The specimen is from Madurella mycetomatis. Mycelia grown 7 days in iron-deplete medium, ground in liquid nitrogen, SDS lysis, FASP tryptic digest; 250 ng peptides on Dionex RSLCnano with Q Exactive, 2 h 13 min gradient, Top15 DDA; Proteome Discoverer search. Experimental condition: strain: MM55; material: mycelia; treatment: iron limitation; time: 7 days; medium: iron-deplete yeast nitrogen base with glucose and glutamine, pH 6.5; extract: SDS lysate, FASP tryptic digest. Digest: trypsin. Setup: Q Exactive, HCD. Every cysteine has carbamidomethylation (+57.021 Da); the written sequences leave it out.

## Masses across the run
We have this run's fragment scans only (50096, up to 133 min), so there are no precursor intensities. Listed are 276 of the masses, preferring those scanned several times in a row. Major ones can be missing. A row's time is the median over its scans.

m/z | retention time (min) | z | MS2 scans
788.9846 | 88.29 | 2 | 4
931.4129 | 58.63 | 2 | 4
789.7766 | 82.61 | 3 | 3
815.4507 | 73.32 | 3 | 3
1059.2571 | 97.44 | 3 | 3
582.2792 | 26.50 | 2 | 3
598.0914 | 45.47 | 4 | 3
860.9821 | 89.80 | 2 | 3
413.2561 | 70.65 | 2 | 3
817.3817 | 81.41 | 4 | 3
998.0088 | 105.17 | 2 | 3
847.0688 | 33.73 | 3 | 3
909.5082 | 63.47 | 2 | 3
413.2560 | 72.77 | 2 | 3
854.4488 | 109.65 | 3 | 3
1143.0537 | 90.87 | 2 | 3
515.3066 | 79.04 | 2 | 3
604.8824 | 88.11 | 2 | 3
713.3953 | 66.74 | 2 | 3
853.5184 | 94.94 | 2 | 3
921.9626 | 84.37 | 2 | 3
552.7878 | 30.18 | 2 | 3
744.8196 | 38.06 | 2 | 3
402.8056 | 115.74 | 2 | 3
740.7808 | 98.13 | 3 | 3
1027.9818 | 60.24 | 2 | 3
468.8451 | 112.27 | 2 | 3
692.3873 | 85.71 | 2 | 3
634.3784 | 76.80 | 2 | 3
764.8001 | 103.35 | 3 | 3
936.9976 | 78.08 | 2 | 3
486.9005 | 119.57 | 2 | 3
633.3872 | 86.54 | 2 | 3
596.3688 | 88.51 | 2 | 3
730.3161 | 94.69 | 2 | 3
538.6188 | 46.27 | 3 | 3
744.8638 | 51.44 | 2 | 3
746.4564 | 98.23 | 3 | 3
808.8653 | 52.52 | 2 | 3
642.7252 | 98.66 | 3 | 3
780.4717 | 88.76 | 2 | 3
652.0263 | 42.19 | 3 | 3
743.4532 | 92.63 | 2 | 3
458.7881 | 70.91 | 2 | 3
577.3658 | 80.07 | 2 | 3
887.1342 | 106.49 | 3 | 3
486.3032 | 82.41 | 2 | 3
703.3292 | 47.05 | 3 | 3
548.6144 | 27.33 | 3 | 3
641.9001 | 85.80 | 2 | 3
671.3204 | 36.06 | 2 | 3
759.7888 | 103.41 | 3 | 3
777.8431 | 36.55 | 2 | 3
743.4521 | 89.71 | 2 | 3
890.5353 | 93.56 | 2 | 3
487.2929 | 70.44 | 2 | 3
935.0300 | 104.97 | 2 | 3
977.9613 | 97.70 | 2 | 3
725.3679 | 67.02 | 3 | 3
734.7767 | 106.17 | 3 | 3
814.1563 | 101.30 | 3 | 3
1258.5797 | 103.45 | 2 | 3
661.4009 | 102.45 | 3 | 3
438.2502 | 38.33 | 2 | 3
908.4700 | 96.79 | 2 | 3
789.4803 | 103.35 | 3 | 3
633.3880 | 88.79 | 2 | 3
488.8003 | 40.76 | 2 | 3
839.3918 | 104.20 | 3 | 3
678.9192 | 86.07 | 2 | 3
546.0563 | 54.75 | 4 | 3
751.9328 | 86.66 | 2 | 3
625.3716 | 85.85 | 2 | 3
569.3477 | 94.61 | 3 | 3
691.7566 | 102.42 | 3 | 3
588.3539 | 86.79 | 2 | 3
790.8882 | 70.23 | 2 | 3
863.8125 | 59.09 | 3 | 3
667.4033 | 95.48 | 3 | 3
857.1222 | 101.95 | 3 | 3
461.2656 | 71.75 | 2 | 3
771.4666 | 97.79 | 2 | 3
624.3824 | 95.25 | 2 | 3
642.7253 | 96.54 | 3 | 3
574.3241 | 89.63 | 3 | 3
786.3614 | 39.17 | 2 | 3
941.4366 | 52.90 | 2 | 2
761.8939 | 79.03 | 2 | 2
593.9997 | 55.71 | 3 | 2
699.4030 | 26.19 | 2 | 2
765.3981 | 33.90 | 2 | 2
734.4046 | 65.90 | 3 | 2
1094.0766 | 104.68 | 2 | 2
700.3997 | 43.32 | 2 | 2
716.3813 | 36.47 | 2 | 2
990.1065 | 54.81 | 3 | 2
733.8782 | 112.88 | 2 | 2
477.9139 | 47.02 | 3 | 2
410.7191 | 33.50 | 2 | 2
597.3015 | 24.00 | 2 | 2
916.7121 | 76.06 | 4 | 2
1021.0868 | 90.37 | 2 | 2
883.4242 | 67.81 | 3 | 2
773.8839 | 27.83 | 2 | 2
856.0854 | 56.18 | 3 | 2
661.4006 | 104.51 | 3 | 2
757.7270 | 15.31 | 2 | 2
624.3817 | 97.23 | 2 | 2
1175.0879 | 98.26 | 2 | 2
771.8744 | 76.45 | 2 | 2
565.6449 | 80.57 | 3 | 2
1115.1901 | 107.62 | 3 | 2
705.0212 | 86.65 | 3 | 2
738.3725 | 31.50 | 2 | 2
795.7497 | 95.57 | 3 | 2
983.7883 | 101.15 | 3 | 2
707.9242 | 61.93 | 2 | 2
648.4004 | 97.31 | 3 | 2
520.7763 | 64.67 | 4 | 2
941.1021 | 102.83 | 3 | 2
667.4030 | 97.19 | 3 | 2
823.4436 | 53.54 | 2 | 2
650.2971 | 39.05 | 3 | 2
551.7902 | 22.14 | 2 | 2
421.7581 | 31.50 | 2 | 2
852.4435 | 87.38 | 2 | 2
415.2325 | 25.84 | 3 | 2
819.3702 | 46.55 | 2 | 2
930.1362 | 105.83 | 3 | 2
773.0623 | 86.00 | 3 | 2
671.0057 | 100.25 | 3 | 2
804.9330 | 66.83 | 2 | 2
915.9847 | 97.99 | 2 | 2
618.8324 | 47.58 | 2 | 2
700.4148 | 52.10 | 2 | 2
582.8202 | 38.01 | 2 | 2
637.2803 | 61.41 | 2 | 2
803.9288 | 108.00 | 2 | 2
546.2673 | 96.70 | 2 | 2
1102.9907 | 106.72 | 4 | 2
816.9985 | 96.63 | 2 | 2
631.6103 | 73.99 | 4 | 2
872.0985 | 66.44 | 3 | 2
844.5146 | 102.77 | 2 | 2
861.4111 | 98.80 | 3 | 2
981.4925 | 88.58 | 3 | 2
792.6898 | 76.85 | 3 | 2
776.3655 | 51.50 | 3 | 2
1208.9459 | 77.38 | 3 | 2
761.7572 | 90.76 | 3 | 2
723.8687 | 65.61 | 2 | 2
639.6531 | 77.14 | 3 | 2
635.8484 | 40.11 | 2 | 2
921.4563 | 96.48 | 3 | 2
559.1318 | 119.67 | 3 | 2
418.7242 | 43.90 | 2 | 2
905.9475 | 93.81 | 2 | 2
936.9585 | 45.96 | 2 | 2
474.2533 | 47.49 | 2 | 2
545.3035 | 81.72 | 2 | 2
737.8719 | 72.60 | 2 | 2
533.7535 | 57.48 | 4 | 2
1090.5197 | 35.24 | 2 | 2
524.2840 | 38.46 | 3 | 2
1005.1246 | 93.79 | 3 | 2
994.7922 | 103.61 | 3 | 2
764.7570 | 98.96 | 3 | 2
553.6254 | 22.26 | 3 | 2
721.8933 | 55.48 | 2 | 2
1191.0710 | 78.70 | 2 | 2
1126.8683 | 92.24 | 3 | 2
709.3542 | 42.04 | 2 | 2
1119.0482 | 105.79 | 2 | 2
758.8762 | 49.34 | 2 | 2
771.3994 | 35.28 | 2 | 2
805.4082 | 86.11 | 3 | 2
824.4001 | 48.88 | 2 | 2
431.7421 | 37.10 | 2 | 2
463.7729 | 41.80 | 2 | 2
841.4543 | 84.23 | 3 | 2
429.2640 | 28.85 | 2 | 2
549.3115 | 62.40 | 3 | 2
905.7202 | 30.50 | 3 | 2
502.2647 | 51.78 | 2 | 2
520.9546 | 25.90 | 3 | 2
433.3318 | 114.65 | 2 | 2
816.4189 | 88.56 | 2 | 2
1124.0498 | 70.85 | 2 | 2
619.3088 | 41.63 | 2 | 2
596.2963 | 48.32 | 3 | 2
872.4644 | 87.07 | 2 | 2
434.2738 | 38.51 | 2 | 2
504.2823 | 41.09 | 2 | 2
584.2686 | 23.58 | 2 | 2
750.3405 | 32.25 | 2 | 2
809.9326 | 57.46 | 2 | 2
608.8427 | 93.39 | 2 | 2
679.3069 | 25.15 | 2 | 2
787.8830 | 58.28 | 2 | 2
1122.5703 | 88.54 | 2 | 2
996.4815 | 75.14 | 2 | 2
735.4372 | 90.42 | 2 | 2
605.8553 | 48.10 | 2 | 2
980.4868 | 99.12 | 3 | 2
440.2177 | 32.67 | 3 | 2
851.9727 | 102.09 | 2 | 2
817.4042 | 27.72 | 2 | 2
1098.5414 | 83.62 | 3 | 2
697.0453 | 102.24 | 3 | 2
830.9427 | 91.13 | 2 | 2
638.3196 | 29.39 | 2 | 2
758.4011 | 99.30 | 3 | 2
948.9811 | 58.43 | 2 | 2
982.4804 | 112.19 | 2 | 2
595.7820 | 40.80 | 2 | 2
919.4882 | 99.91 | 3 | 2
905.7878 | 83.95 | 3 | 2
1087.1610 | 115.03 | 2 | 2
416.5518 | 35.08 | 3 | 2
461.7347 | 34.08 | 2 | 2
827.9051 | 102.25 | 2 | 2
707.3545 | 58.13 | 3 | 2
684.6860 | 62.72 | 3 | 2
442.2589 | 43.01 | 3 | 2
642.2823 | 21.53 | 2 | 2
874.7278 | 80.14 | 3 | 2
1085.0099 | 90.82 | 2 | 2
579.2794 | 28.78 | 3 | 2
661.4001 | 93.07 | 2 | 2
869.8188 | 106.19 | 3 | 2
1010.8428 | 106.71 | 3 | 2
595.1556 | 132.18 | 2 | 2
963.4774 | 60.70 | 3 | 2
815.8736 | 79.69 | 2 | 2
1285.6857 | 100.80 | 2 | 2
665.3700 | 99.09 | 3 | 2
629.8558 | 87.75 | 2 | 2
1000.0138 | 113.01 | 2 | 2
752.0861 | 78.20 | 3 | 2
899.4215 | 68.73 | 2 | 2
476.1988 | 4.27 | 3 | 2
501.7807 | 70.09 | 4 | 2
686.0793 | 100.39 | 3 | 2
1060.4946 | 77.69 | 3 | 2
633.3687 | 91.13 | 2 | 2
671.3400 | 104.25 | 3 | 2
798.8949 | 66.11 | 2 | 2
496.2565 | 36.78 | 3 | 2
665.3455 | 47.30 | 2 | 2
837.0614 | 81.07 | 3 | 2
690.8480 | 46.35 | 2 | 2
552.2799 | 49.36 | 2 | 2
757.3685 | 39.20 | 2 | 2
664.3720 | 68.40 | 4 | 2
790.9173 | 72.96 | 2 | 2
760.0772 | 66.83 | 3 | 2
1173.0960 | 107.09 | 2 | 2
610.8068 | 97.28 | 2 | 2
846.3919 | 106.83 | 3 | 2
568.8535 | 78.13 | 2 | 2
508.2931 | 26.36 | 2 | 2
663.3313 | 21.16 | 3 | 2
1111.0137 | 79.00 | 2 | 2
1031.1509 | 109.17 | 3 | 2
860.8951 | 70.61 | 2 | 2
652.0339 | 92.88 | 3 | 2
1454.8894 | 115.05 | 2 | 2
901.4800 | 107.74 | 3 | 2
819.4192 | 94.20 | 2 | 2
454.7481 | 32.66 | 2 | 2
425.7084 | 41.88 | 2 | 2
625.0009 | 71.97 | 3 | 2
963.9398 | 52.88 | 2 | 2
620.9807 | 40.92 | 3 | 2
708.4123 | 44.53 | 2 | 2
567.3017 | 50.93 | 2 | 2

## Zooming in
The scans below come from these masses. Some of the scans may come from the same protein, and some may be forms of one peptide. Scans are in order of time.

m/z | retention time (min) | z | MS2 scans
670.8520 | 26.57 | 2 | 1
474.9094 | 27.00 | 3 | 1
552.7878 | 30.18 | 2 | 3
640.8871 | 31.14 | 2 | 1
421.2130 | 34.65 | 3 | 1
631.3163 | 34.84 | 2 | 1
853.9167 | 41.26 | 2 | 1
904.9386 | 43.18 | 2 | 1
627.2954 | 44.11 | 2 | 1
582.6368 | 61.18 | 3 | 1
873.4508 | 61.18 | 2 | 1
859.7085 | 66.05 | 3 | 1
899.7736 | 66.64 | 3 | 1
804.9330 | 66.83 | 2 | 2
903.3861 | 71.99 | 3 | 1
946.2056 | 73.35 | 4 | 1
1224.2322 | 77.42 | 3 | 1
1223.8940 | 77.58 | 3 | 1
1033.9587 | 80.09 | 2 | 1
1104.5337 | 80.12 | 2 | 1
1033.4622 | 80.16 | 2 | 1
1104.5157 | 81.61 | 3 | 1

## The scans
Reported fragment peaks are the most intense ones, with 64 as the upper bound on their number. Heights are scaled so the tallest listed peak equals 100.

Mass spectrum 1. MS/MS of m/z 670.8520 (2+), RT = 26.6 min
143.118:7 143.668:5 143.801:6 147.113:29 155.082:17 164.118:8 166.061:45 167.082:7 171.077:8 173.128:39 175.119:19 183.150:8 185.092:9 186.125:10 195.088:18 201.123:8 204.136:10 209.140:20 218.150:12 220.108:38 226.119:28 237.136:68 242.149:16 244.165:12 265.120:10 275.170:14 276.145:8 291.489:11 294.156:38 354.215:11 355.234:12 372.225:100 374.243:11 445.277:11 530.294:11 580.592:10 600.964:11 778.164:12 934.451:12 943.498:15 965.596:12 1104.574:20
Match: VHGIEGAFSAPGAK - firm
Protein: Cys-Gly metallodipeptidase dug1 (MMYC01_205221, A0A175W7S5)
Explained peaks: {"147.113": "y1", "218.150": "y2", "275.170": "y3", "372.225": "y4", "530.294": "y6", "1104.574": "y12", "237.136": "b2", "294.156": "b3", "201.123": "y2-NH3", "354.215": "y4-H2O", "276.145": "b3-H2O", "209.140": "a2", "155.082": "int(PG)", "195.088": "int(HG)", "226.119": "int(APG)"}

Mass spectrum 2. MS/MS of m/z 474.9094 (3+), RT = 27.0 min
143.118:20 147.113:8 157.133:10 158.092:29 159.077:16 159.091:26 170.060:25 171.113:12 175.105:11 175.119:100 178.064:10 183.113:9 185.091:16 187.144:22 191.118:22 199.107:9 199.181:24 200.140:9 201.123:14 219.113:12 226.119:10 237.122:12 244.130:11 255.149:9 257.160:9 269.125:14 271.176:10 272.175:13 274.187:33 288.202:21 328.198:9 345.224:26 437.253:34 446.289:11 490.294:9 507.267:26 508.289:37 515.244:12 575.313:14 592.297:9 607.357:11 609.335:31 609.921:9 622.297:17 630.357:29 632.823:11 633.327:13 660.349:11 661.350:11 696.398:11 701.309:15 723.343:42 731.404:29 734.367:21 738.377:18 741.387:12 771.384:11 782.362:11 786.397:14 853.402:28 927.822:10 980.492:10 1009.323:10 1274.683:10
Match: GTERPCLTYGLR - firm
Protein: Cys-Gly metallodipeptidase dug1 (MMYC01_205221, A0A175W7S5)
Explained peaks: {"175.119": "y1", "288.202": "y2", "345.224": "y3", "508.289": "y4", "609.335": "y5", "632.823": "y10^2+", "159.077": "b2", "701.309": "b6", "158.092": "y1-NH3", "271.176": "y2-NH3", "328.198": "y3-NH3", "633.327": "y10^2+ M+1"}

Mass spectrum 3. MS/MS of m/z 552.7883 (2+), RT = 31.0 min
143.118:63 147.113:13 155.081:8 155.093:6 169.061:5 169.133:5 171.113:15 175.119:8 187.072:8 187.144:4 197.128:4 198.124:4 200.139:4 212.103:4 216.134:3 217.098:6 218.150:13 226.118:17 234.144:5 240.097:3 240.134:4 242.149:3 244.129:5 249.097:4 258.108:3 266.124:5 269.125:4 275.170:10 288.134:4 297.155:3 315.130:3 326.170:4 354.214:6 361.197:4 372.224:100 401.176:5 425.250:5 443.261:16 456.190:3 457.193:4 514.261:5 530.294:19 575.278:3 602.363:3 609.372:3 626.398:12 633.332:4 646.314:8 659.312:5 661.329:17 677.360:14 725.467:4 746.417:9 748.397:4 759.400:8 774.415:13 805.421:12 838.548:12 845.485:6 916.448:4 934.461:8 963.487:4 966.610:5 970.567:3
Against scan 1, this peptide measures about 236.13 Da lighter. The peaks in common include that scan's y1, y2, y3, y4 and y6.
Match: GIEGAFSAPGAK - firm
Protein: Cys-Gly metallodipeptidase dug1 (MMYC01_205221, A0A175W7S5)
Explained peaks: {"147.113": "y1", "218.150": "y2", "275.170": "y3", "372.224": "y4", "443.261": "y5", "530.294": "y6", "677.360": "y7", "748.397": "y8", "805.421": "y9", "934.461": "y10", "171.113": "b2", "575.278": "b6", "200.139": "y2-H2O", "354.214": "y4-H2O", "916.448": "y10-H2O", "143.118": "a2", "155.081": "int(PG)", "169.061": "int(EG-H2O)", "187.072": "int(EG)", "226.118": "int(APG)", "240.097": "int(EGA-H2O)", "258.108": "int(EGA)", "297.155": "int(APGA)"}

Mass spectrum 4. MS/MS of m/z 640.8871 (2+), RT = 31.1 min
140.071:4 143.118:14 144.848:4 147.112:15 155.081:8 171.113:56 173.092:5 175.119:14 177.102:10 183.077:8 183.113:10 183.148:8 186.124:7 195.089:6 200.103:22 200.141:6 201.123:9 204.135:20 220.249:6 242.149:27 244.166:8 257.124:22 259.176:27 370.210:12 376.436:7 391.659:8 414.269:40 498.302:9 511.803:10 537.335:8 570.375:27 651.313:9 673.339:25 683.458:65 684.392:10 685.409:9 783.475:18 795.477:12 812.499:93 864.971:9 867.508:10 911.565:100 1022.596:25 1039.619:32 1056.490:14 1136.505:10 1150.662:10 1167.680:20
Match: LGAQVELRPLGK - firm
Protein: Cys-Gly metallodipeptidase dug1 (MMYC01_205221, A0A175W7S5)
Explained peaks: {"147.112": "y1", "204.135": "y2", "414.269": "y4", "570.375": "y5", "683.458": "y6", "812.499": "y7", "911.565": "y8", "1039.619": "y9", "1167.680": "y11", "171.113": "b2", "242.149": "b3", "370.210": "b4", "867.508": "b8", "186.124": "y2-H2O", "795.477": "y7-NH3", "1022.596": "y9-NH3", "511.803": "y9-NH3^2+", "1150.662": "y11-NH3", "143.118": "a2", "200.103": "int(AQ)", "257.124": "int(GAQ)", "498.302": "int(VELR)"}

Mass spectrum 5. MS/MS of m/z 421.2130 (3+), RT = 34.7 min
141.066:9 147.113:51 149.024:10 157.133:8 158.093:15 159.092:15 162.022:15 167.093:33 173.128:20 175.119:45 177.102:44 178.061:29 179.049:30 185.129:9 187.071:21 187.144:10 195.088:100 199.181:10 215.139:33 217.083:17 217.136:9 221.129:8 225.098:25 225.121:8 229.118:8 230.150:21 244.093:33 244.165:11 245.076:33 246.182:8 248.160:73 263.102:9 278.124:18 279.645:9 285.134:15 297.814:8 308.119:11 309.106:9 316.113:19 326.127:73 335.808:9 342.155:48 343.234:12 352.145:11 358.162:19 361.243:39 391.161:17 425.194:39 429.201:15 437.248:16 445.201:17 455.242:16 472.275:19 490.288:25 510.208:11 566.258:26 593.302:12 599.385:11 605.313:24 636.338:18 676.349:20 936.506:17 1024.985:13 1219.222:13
Match: MGHFLADELTK - firm
Protein: Cys-Gly metallodipeptidase dug1 (MMYC01_205221, A0A175W7S5)
Explained peaks: {"147.113": "y1", "248.160": "y2", "361.243": "y3", "490.288": "y4", "605.313": "y5", "676.349": "y6", "936.506": "y8", "326.127": "b3", "230.150": "y2-H2O", "343.234": "y3-H2O", "472.275": "y4-H2O", "308.119": "b3-H2O", "316.113": "int(ADE)", "342.155": "int(GHF)", "358.162": "int(DEL)", "429.201": "int(LADE)", "455.242": "int(GHFL)"}

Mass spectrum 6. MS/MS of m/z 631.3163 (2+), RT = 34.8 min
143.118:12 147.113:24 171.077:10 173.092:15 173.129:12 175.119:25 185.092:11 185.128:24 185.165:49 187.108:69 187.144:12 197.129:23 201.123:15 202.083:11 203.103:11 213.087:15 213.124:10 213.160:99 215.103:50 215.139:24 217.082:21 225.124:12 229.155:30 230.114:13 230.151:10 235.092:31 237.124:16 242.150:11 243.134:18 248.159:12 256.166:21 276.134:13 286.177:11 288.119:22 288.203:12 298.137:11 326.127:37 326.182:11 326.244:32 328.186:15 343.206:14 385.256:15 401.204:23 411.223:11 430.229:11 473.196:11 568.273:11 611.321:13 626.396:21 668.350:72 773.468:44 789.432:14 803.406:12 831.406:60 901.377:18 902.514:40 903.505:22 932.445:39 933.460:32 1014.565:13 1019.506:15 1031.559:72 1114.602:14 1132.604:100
Same neutral mass as scan 5, in a different charge state and at about the same time. Shared peaks include that scan's b3, y1 and y2.
Match: MGHFLADELTK - good
Protein: Cys-Gly metallodipeptidase dug1 (MMYC01_205221, A0A175W7S5)
Explained peaks: {"147.113": "y1", "248.159": "y2", "789.432": "y7", "326.127": "b3", "473.196": "b4", "901.377": "b8", "230.151": "y2-H2O", "568.273": "b5-H2O", "298.137": "a3"}
Apparently also in the isolation window: DVLTYGGPNPAR (2+, m/z 630.32): y1 175.119, b2 215.103, b3 328.186, y3 343.206, y6 611.321, y8 831.406

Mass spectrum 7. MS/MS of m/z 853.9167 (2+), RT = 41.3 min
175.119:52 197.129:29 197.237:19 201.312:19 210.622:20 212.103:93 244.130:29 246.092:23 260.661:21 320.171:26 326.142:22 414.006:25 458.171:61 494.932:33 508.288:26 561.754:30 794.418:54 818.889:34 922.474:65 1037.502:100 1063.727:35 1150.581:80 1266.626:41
Match: VPNMDIDQTNAAVYR - good
Protein: Cys-Gly metallodipeptidase dug1 (MMYC01_205221, A0A175W7S5)
Explained peaks: {"175.119": "y1", "508.288": "y4", "794.418": "y7", "922.474": "y8", "1037.502": "y9", "1150.581": "y10", "197.129": "b2", "320.171": "y2-H2O", "212.103": "int(PN)", "246.092": "int(NM)", "458.171": "int(PNMD)"}

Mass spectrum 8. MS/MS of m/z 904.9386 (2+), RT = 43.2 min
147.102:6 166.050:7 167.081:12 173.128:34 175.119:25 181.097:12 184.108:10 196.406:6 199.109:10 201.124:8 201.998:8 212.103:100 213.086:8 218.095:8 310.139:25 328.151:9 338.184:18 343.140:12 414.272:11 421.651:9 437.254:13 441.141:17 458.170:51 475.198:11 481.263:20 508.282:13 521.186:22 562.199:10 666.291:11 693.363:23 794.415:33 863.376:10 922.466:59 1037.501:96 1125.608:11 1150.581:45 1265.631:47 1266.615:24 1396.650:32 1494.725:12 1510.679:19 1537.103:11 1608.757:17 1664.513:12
Match: TVPNMDIDQTNAAVYR with an M+1 precursor - firm
Protein: Cys-Gly metallodipeptidase dug1 (MMYC01_205221, A0A175W7S5)
Explained peaks: {"175.119": "y1", "338.184": "y2", "437.254": "y3", "508.282": "y4", "693.363": "y6", "794.415": "y7", "922.466": "y8", "1037.501": "y9", "1150.581": "y10", "1265.631": "y11", "1396.650": "y12", "1510.679": "y13", "201.124": "b2", "173.128": "a2", "184.108": "int(PN-CO)", "212.103": "int(PN)", "343.140": "int(PNM)", "458.170": "int(PNMD)"}

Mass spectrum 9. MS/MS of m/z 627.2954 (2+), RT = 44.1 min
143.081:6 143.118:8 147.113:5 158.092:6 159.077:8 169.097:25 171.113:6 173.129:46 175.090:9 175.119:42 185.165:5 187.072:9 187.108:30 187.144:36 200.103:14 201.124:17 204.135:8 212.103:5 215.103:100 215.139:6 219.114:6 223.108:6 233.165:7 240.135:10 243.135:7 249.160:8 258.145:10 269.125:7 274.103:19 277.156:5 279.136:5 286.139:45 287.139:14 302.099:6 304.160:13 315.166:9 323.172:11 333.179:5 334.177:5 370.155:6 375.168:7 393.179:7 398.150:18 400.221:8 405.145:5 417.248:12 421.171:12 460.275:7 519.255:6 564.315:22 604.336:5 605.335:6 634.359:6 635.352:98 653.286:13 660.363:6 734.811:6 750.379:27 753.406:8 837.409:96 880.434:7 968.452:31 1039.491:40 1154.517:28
Match: VDAMSDAFIER - firm
Protein: Cys-Gly metallodipeptidase dug1 (MMYC01_205221, A0A175W7S5)
Explained peaks: {"175.119": "y1", "304.160": "y2", "417.248": "y3", "564.315": "y4", "635.352": "y5", "750.379": "y6", "837.409": "y7", "968.452": "y8", "1039.491": "y9", "1154.517": "y10", "215.103": "b2", "286.139": "b3", "158.092": "y1-NH3", "287.139": "y2-NH3", "400.221": "y3-NH3", "187.108": "a2", "258.145": "a3", "159.077": "int(DA-CO)", "187.072": "int(DA)", "215.139": "int(IE-CO)", "219.114": "int(AF)", "243.135": "int(IE)", "274.103": "int(SDA)", "405.145": "int(DAMS)", "421.171": "int(SDAF)"}

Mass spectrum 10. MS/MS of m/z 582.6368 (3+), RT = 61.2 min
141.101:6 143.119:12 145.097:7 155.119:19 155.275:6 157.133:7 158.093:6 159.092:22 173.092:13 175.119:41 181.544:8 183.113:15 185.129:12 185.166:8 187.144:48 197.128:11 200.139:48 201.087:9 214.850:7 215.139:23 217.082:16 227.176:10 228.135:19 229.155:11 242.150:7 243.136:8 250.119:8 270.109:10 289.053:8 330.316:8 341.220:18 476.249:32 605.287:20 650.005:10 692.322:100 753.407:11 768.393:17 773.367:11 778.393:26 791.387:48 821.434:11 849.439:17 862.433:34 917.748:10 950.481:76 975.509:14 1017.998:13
Match: NLLTAEELAVSETAER - firm
Protein: glutaryl-CoA dehydrogenase (ETF) (MMYC01_206174, A0A175VYC7)
Explained peaks: {"175.119": "y1", "476.249": "y4", "605.287": "y5", "692.322": "y6", "791.387": "y7", "862.433": "y8", "975.509": "y9", "228.135": "b2", "341.220": "b3", "158.093": "y1-NH3", "773.367": "y7-H2O", "200.139": "a2", "145.097": "int(TA-CO)", "157.133": "int(LA-CO)", "173.092": "int(TA)", "185.129": "int(LA)", "187.144": "int(LT-CO)", "197.128": "int(LT-H2O)", "201.087": "int(AE)", "215.139": "int(LT)", "217.082": "int(SE)", "227.176": "int(LL)", "243.136": "int(EL)"}

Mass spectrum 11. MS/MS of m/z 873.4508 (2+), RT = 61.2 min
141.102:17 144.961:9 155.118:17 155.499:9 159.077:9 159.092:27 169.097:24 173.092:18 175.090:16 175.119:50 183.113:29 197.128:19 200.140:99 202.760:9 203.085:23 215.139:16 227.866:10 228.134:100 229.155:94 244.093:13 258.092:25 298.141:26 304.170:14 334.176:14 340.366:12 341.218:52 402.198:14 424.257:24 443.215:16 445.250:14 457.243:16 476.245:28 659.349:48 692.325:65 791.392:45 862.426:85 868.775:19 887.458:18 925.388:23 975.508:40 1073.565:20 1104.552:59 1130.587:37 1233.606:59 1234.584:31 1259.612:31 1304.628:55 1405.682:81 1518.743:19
Same neutral mass as scan 10, in a different charge state and at about the same time. The peaks in common include that scan's b2, b3, y1, y4, y6, y7, y8 and y9.
Match: NLLTAEELAVSETAER - firm
Protein: glutaryl-CoA dehydrogenase (ETF) (MMYC01_206174, A0A175VYC7)
Explained peaks: {"175.119": "y1", "476.245": "y4", "692.325": "y6", "791.392": "y7", "862.426": "y8", "975.508": "y9", "1104.552": "y10", "1233.606": "y11", "1304.628": "y12", "1405.682": "y13", "228.134": "b2", "341.218": "b3", "424.257": "b4-H2O", "200.140": "a2", "173.092": "int(TA)", "197.128": "int(LT-H2O)", "215.139": "int(LT)", "443.215": "int(AEEL)"}

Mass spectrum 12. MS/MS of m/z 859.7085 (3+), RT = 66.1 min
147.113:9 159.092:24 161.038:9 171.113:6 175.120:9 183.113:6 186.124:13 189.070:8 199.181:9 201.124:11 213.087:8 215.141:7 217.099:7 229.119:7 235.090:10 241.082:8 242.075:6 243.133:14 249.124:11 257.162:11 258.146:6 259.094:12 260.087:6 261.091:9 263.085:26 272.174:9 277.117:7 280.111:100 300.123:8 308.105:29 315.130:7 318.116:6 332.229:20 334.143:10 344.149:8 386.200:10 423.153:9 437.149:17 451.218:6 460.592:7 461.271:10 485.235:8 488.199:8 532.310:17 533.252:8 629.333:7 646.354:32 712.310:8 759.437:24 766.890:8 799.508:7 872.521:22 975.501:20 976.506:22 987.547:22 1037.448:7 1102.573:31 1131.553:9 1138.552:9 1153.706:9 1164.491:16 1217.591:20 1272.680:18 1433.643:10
Match: CFEGMEEYGSDGLDDLINAEGKK - firm
Protein: Cys-Gly metallodipeptidase dug1 (MMYC01_205221, A0A175W7S5)
Explained peaks: {"147.113": "y1", "332.229": "y3", "461.271": "y4", "532.310": "y5", "646.354": "y6", "759.437": "y7", "872.521": "y8", "987.547": "y9", "1102.573": "y10", "1272.680": "y12", "308.105": "b2", "437.149": "b3", "258.146": "y5-NH3^2+", "280.111": "a2", "171.113": "int(GL)", "186.124": "int(GK)", "189.070": "int(GM)", "201.124": "int(LD-CO)", "229.119": "int(LD)", "241.082": "int(EE-H2O)", "242.075": "int(GSD-H2O)", "249.124": "int(FE-CO)", "259.094": "int(EE)", "260.087": "int(GSD)", "261.091": "int(ME)", "277.117": "int(FE)", "315.130": "int(NAE)", "423.153": "int(YGSD)"}

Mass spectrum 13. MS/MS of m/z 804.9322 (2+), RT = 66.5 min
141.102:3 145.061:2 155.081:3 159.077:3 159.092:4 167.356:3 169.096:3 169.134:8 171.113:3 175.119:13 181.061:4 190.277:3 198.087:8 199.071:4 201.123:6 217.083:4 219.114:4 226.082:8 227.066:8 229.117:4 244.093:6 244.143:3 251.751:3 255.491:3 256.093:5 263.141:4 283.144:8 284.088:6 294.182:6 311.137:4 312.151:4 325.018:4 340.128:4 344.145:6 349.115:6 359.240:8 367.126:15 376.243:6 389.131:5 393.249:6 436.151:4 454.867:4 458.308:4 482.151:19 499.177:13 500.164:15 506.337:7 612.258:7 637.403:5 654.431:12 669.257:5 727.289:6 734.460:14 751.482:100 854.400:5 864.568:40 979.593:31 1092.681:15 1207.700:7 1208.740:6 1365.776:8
Match: QDGTDLDLPPVVLAR - firm
Protein: Cys-Gly metallodipeptidase dug1 (MMYC01_205221, A0A175W7S5)
Explained peaks: {"175.119": "y1", "359.240": "y3", "458.308": "y4", "654.431": "y6", "751.482": "y7", "376.243": "y7^2+", "864.568": "y8", "979.593": "y9", "1092.681": "y10", "1207.700": "y11", "1365.776": "y13", "244.093": "b2", "637.403": "y6-NH3", "734.460": "y7-NH3", "226.082": "b2-H2O", "227.066": "b2-NH3", "284.088": "b3-NH3", "499.177": "b5-H2O", "500.164": "b5-NH3", "612.258": "b6-H2O", "727.289": "b7-H2O", "159.077": "int(GT)", "199.071": "int(TD-H2O)", "201.123": "int(DL-CO)", "217.083": "int(TD)", "229.117": "int(DL)", "294.182": "int(PPV)", "344.145": "int(DLD)", "389.131": "int(DGTD)", "393.249": "int(PPVV)", "506.337": "int(PPVVL)"}

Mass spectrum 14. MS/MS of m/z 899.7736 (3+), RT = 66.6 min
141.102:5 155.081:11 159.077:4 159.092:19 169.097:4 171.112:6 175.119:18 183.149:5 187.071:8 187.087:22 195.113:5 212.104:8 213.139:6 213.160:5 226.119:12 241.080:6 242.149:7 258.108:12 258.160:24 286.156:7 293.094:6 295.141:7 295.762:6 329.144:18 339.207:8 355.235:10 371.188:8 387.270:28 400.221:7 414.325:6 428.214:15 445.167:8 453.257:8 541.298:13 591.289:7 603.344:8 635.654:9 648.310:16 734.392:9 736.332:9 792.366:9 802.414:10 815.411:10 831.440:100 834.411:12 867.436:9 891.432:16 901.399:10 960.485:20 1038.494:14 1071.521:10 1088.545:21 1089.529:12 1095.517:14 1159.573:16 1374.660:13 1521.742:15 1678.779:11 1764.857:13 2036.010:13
Match: VWGPGADLHSGVFGGTAQEPMTDLVR - good
Protein: Cys-Gly metallodipeptidase dug1 (MMYC01_205221, A0A175W7S5)
Explained peaks: {"175.119": "y1", "387.270": "y3", "603.344": "y5", "734.392": "y6", "831.440": "y7", "960.485": "y8", "1088.545": "y9", "1159.573": "y10", "1374.660": "y13", "1521.742": "y14", "1764.857": "y17", "286.156": "b2", "1071.521": "y9-NH3", "1089.529": "b22-H2O^2+", "258.160": "a2", "155.081": "int(GP)", "159.077": "int(GT)", "187.071": "int(AD)", "212.104": "int(GPG)", "213.160": "int(LV)", "226.119": "int(PGA)", "258.108": "int(QE)", "329.144": "int(AQE)", "591.289": "int(PGADLH)", "159.092": "imm. W"}

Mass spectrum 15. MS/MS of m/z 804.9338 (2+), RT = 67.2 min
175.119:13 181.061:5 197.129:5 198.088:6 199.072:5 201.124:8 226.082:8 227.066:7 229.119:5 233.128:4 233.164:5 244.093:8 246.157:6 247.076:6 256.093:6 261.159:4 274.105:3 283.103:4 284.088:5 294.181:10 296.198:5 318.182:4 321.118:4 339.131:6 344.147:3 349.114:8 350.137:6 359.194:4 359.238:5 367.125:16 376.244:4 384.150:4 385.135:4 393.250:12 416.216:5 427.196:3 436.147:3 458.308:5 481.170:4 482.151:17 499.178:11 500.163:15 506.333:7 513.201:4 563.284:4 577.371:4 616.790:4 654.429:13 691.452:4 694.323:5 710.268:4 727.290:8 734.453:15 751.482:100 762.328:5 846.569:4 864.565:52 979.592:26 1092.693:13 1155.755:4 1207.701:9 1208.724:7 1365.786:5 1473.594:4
The same precursor as scan 13. Shared peaks include that scan's y4, y6, y7, y7^2+, y8, y9, y11 and y13.
Match: QDGTDLDLPPVVLAR - firm
Protein: Cys-Gly metallodipeptidase dug1 (MMYC01_205221, A0A175W7S5)
Explained peaks: {"175.119": "y1", "246.157": "y2", "359.238": "y3", "458.308": "y4", "654.429": "y6", "751.482": "y7", "376.244": "y7^2+", "864.565": "y8", "979.592": "y9", "1207.701": "y11", "1365.786": "y13", "244.093": "b2", "734.453": "y7-NH3", "226.082": "b2-H2O", "227.066": "b2-NH3", "283.103": "b3-H2O", "284.088": "b3-NH3", "384.150": "b4-H2O", "385.135": "b4-NH3", "499.178": "b5-H2O", "500.163": "b5-NH3", "727.290": "b7-H2O", "197.129": "int(PV)", "201.124": "int(DL-CO)", "229.119": "int(DL)", "256.093": "int(DGT-H2O)", "274.105": "int(DGT)", "294.181": "int(PPV)", "296.198": "int(PVV)", "344.147": "int(DLD)", "393.250": "int(PPVV)", "506.333": "int(PPVVL)", "577.371": "int(PPVVLA)"}

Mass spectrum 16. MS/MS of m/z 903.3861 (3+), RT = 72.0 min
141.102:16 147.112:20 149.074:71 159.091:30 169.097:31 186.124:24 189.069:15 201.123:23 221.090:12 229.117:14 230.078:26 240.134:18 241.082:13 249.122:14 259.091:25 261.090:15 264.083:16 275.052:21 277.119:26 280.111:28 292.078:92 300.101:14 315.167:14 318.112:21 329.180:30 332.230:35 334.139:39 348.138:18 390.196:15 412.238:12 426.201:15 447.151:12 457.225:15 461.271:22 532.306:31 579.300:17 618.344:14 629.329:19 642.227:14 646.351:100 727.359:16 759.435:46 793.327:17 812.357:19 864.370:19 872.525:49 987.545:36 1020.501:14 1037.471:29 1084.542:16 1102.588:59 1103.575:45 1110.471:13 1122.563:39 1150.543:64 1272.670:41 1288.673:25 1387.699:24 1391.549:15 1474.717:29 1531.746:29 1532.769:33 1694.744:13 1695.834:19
Compared with scan 12, the neutral mass is about 131.03 Da heavier. The peaks in common include scan 12's y4, y5, y6, y7, y8, y9, y10 and y12.
Match: MCFEGMEEYGSDGLDDLINAEGKK - firm
Protein: Cys-Gly metallodipeptidase dug1 (MMYC01_205221, A0A175W7S5)
Explained peaks: {"147.112": "y1", "332.230": "y3", "461.271": "y4", "532.306": "y5", "646.351": "y6", "759.435": "y7", "872.525": "y8", "987.545": "y9", "1102.588": "y10", "1272.670": "y12", "1387.699": "y13", "1474.717": "y14", "1531.746": "y15", "292.078": "b2", "629.329": "y6-NH3", "315.167": "y6-NH3^2+", "1084.542": "y10-H2O", "264.083": "a2", "300.101": "int(EGM-H2O)", "318.112": "int(EGM)", "334.139": "int(FEG)", "447.151": "int(EGME)", "457.225": "int(LDDL)"}

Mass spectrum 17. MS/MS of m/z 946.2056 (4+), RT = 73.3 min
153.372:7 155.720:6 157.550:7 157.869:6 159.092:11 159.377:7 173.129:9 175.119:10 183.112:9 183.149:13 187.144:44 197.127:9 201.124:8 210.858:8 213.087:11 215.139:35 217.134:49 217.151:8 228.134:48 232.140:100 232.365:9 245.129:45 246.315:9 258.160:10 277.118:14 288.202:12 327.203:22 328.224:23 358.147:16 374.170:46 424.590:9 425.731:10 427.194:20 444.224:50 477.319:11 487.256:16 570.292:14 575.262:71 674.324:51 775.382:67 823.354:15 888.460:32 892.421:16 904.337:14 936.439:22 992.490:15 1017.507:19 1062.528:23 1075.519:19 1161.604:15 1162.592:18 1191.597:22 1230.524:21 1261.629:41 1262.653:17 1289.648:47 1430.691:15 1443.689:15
Match: TILVYGHYDVQPAEKTDGWDTEPFELTVMPDGR with an M+2 precursor - good
Protein: Cys-Gly metallodipeptidase dug1 (MMYC01_205221, A0A175W7S5)
Explained peaks: {"175.119": "y1", "232.140": "y2", "444.224": "y4", "575.262": "y5", "674.324": "y6", "775.382": "y7", "888.460": "y8", "1017.507": "y9", "1261.629": "y11", "215.139": "b2", "328.224": "b3", "1062.528": "b9", "1161.604": "b10", "1289.648": "b11", "427.194": "y4-NH3", "197.127": "b2-H2O", "187.144": "a2", "173.129": "int(TV-CO)", "183.112": "int(TV-H2O)", "201.124": "int(TV)", "213.087": "int(PD)", "217.134": "int(PF-CO)", "228.134": "int(VQ)", "245.129": "int(PF)", "277.118": "int(FE)", "374.170": "int(EPF)", "487.256": "int(PFEL)", "159.092": "imm. W"}

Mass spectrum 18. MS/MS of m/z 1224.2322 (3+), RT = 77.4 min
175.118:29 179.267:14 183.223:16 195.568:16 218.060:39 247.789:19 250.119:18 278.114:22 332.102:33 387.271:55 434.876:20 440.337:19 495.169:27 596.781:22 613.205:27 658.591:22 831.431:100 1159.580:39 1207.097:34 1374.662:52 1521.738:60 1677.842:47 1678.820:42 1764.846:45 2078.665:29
Match: GCNYYSVEVWGPGADLHSGVFGGTAQEPMTDLVR with an M+1 precursor - good
Protein: Cys-Gly metallodipeptidase dug1 (MMYC01_205221, A0A175W7S5)
Explained peaks: {"175.118": "y1", "387.271": "y3", "831.431": "y7", "1159.580": "y10", "1374.662": "y13", "1521.738": "y14", "1677.842": "y16", "1764.846": "y17", "218.060": "b2", "332.102": "b3", "495.169": "b4", "250.119": "int(NY-CO)", "278.114": "int(NY)"}

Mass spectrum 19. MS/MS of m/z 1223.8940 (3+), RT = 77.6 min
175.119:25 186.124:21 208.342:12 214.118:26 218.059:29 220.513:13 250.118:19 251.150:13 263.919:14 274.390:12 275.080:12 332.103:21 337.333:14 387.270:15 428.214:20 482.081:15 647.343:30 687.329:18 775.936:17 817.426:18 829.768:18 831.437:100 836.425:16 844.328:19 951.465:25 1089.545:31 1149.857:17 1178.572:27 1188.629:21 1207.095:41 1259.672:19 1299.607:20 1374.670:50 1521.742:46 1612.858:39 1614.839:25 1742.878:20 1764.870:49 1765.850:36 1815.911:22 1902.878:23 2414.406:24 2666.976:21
Relative to scan 14, the neutral mass is about 972.36 Da heavier. The peaks in common include scan 14's y1, y3, y7, y13, y14 and y17.
Match: GCNYYSVEVWGPGADLHSGVFGGTAQEPMTDLVR - good
Protein: Cys-Gly metallodipeptidase dug1 (MMYC01_205221, A0A175W7S5)
Explained peaks: {"175.119": "y1", "387.270": "y3", "831.437": "y7", "1374.670": "y13", "1521.742": "y14", "1764.870": "y17", "951.465": "y18^2+", "1299.607": "y25^2+", "218.059": "b2", "332.103": "b3", "844.328": "b7"}

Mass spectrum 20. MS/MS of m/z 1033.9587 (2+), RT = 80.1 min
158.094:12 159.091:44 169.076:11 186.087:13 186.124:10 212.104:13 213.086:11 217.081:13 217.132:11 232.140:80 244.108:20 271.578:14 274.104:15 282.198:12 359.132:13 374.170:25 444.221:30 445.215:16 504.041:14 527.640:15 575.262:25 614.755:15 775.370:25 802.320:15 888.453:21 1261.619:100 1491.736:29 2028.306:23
Match: TDGWDTEPFELTVMPDGR with an M+1 precursor - firm
Protein: Cys-Gly metallodipeptidase dug1 (MMYC01_205221, A0A175W7S5)
Explained peaks: {"232.140": "y2", "444.221": "y4", "575.262": "y5", "775.370": "y7", "888.453": "y8", "1261.619": "y11", "1491.736": "y13", "217.081": "b2", "274.104": "b3", "158.094": "y1-NH3", "213.086": "int(PD)", "244.108": "int(GW)", "359.132": "int(DGW)", "374.170": "int(EPF)", "159.091": "imm. W"}

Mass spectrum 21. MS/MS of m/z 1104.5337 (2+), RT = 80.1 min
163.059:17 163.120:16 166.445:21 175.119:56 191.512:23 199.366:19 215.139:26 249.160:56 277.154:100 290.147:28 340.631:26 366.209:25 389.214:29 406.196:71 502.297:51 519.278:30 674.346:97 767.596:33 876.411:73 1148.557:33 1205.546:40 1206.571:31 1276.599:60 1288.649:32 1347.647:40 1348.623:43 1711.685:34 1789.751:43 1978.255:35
Match: YLELVDQAAESISDGDLVDR - firm
Protein: Replication factor C subunit 1 (MMYC01_202366, A0A175W8T0)
Explained peaks: {"175.119": "y1", "290.147": "y2", "389.214": "y3", "502.297": "y4", "674.346": "y6", "876.411": "y8", "1205.546": "y11", "1276.599": "y12", "1347.647": "y13", "277.154": "b2", "406.196": "b3", "519.278": "b4", "249.160": "a2"}

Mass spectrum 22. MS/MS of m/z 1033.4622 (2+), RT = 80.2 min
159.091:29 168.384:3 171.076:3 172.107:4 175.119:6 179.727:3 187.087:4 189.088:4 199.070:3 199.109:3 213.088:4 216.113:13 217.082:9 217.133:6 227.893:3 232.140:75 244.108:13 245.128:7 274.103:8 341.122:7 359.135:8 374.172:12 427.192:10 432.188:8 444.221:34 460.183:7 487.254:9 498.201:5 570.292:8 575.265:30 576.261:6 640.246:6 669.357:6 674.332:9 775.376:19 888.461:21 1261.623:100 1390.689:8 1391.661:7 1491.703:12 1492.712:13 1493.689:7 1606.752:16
Match: TDGWDTEPFELTVMPDGR - firm
Protein: Cys-Gly metallodipeptidase dug1 (MMYC01_205221, A0A175W7S5)
Explained peaks: {"175.119": "y1", "232.140": "y2", "444.221": "y4", "575.265": "y5", "674.332": "y6", "775.376": "y7", "888.461": "y8", "1261.623": "y11", "1491.703": "y13", "1606.752": "y14", "217.082": "b2", "274.103": "b3", "460.183": "b4", "427.192": "y4-NH3", "199.070": "b2-H2O", "189.088": "a2", "432.188": "a4", "213.088": "int(PD)", "216.113": "int(GW-CO)", "217.133": "int(PF-CO)", "244.108": "int(GW)", "245.128": "int(PF)", "359.135": "int(DGW)", "374.172": "int(EPF)", "487.254": "int(PFEL)", "159.091": "imm. W", "1492.712": "y13 M+1"}

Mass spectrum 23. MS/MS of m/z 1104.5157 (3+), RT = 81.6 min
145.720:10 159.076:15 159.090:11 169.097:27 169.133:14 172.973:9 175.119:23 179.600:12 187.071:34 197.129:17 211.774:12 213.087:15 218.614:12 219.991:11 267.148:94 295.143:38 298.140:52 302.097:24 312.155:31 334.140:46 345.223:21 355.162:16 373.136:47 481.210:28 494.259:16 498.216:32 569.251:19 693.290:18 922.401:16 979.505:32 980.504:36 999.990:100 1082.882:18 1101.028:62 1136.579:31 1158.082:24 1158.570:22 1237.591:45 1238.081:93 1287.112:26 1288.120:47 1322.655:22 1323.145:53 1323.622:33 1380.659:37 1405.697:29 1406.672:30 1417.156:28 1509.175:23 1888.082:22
Match: FFADADAVCISDNYWLGTERPCLTYGLR with an M+1 precursor - good
Protein: Cys-Gly metallodipeptidase dug1 (MMYC01_205221, A0A175W7S5)
Explained peaks: {"175.119": "y1", "345.223": "y3", "979.505": "y8", "999.990": "y16^2+", "1101.028": "y18^2+", "1237.591": "y20^2+", "1287.112": "y21^2+", "1322.655": "y22^2+", "295.143": "b2", "481.210": "b4", "1405.697": "y12-NH3", "1406.672": "y24-H2O^2+", "267.148": "a2", "302.097": "int(DAD)", "334.140": "int(FAD)", "373.136": "int(ADAD)", "159.090": "imm. W", "980.504": "y8 M+1"}

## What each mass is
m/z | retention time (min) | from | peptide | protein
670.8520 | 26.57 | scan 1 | VHGIEGAFSAPGAK | Cys-Gly metallodipeptidase dug1 (A0A175W7S5)
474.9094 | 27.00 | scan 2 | GTERPCLTYGLR | Cys-Gly metallodipeptidase dug1 (A0A175W7S5)
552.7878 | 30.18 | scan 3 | GIEGAFSAPGAK | Cys-Gly metallodipeptidase dug1 (A0A175W7S5)
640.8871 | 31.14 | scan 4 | LGAQVELRPLGK | Cys-Gly metallodipeptidase dug1 (A0A175W7S5)
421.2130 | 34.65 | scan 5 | MGHFLADELTK | Cys-Gly metallodipeptidase dug1 (A0A175W7S5)
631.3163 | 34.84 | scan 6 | MGHFLADELTK | Cys-Gly metallodipeptidase dug1 (A0A175W7S5)
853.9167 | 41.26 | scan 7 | VPNMDIDQTNAAVYR | Cys-Gly metallodipeptidase dug1 (A0A175W7S5)
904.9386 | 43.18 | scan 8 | TVPNMDIDQTNAAVYR with an M+1 precursor | Cys-Gly metallodipeptidase dug1 (A0A175W7S5)
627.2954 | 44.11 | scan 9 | VDAMSDAFIER | Cys-Gly metallodipeptidase dug1 (A0A175W7S5)
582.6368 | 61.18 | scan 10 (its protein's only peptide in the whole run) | NLLTAEELAVSETAER | glutaryl-CoA dehydrogenase (ETF) (A0A175VYC7) (rests on one peptide)
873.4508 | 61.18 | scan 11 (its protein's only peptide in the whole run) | NLLTAEELAVSETAER | glutaryl-CoA dehydrogenase (ETF) (A0A175VYC7) (rests on one peptide)
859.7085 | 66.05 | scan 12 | CFEGMEEYGSDGLDDLINAEGKK | Cys-Gly metallodipeptidase dug1 (A0A175W7S5)
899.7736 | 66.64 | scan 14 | VWGPGADLHSGVFGGTAQEPMTDLVR | Cys-Gly metallodipeptidase dug1 (A0A175W7S5)
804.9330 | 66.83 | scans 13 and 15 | QDGTDLDLPPVVLAR | Cys-Gly metallodipeptidase dug1 (A0A175W7S5)
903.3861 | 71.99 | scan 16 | MCFEGMEEYGSDGLDDLINAEGKK | Cys-Gly metallodipeptidase dug1 (A0A175W7S5)
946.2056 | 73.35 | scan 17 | TILVYGHYDVQPAEKTDGWDTEPFELTVMPDGR with an M+2 precursor | Cys-Gly metallodipeptidase dug1 (A0A175W7S5)
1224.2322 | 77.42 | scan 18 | GCNYYSVEVWGPGADLHSGVFGGTAQEPMTDLVR with an M+1 precursor | Cys-Gly metallodipeptidase dug1 (A0A175W7S5)
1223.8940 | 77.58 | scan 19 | GCNYYSVEVWGPGADLHSGVFGGTAQEPMTDLVR | Cys-Gly metallodipeptidase dug1 (A0A175W7S5)
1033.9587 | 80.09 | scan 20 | TDGWDTEPFELTVMPDGR with an M+1 precursor | Cys-Gly metallodipeptidase dug1 (A0A175W7S5)
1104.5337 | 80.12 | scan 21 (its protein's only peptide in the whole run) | YLELVDQAAESISDGDLVDR | Replication factor C subunit 1 (A0A175W8T0) (rests on one peptide)
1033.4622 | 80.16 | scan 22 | TDGWDTEPFELTVMPDGR | Cys-Gly metallodipeptidase dug1 (A0A175W7S5)
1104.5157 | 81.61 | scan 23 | FFADADAVCISDNYWLGTERPCLTYGLR with an M+1 precursor | Cys-Gly metallodipeptidase dug1 (A0A175W7S5)

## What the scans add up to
- Scans 1, 2, 3, 4, 5, 6, 7, 8, 9, 12, 13, 14, 15, 16, 17, 18, 19, 20, 22 and 23: 16 peptides of Cys-Gly metallodipeptidase dug1 (MMYC01_205221, A0A175W7S5). These scans cover residues 12-22, 45-82, 91-123, 159-244, 315-328 and 343-358 of its 475 residues.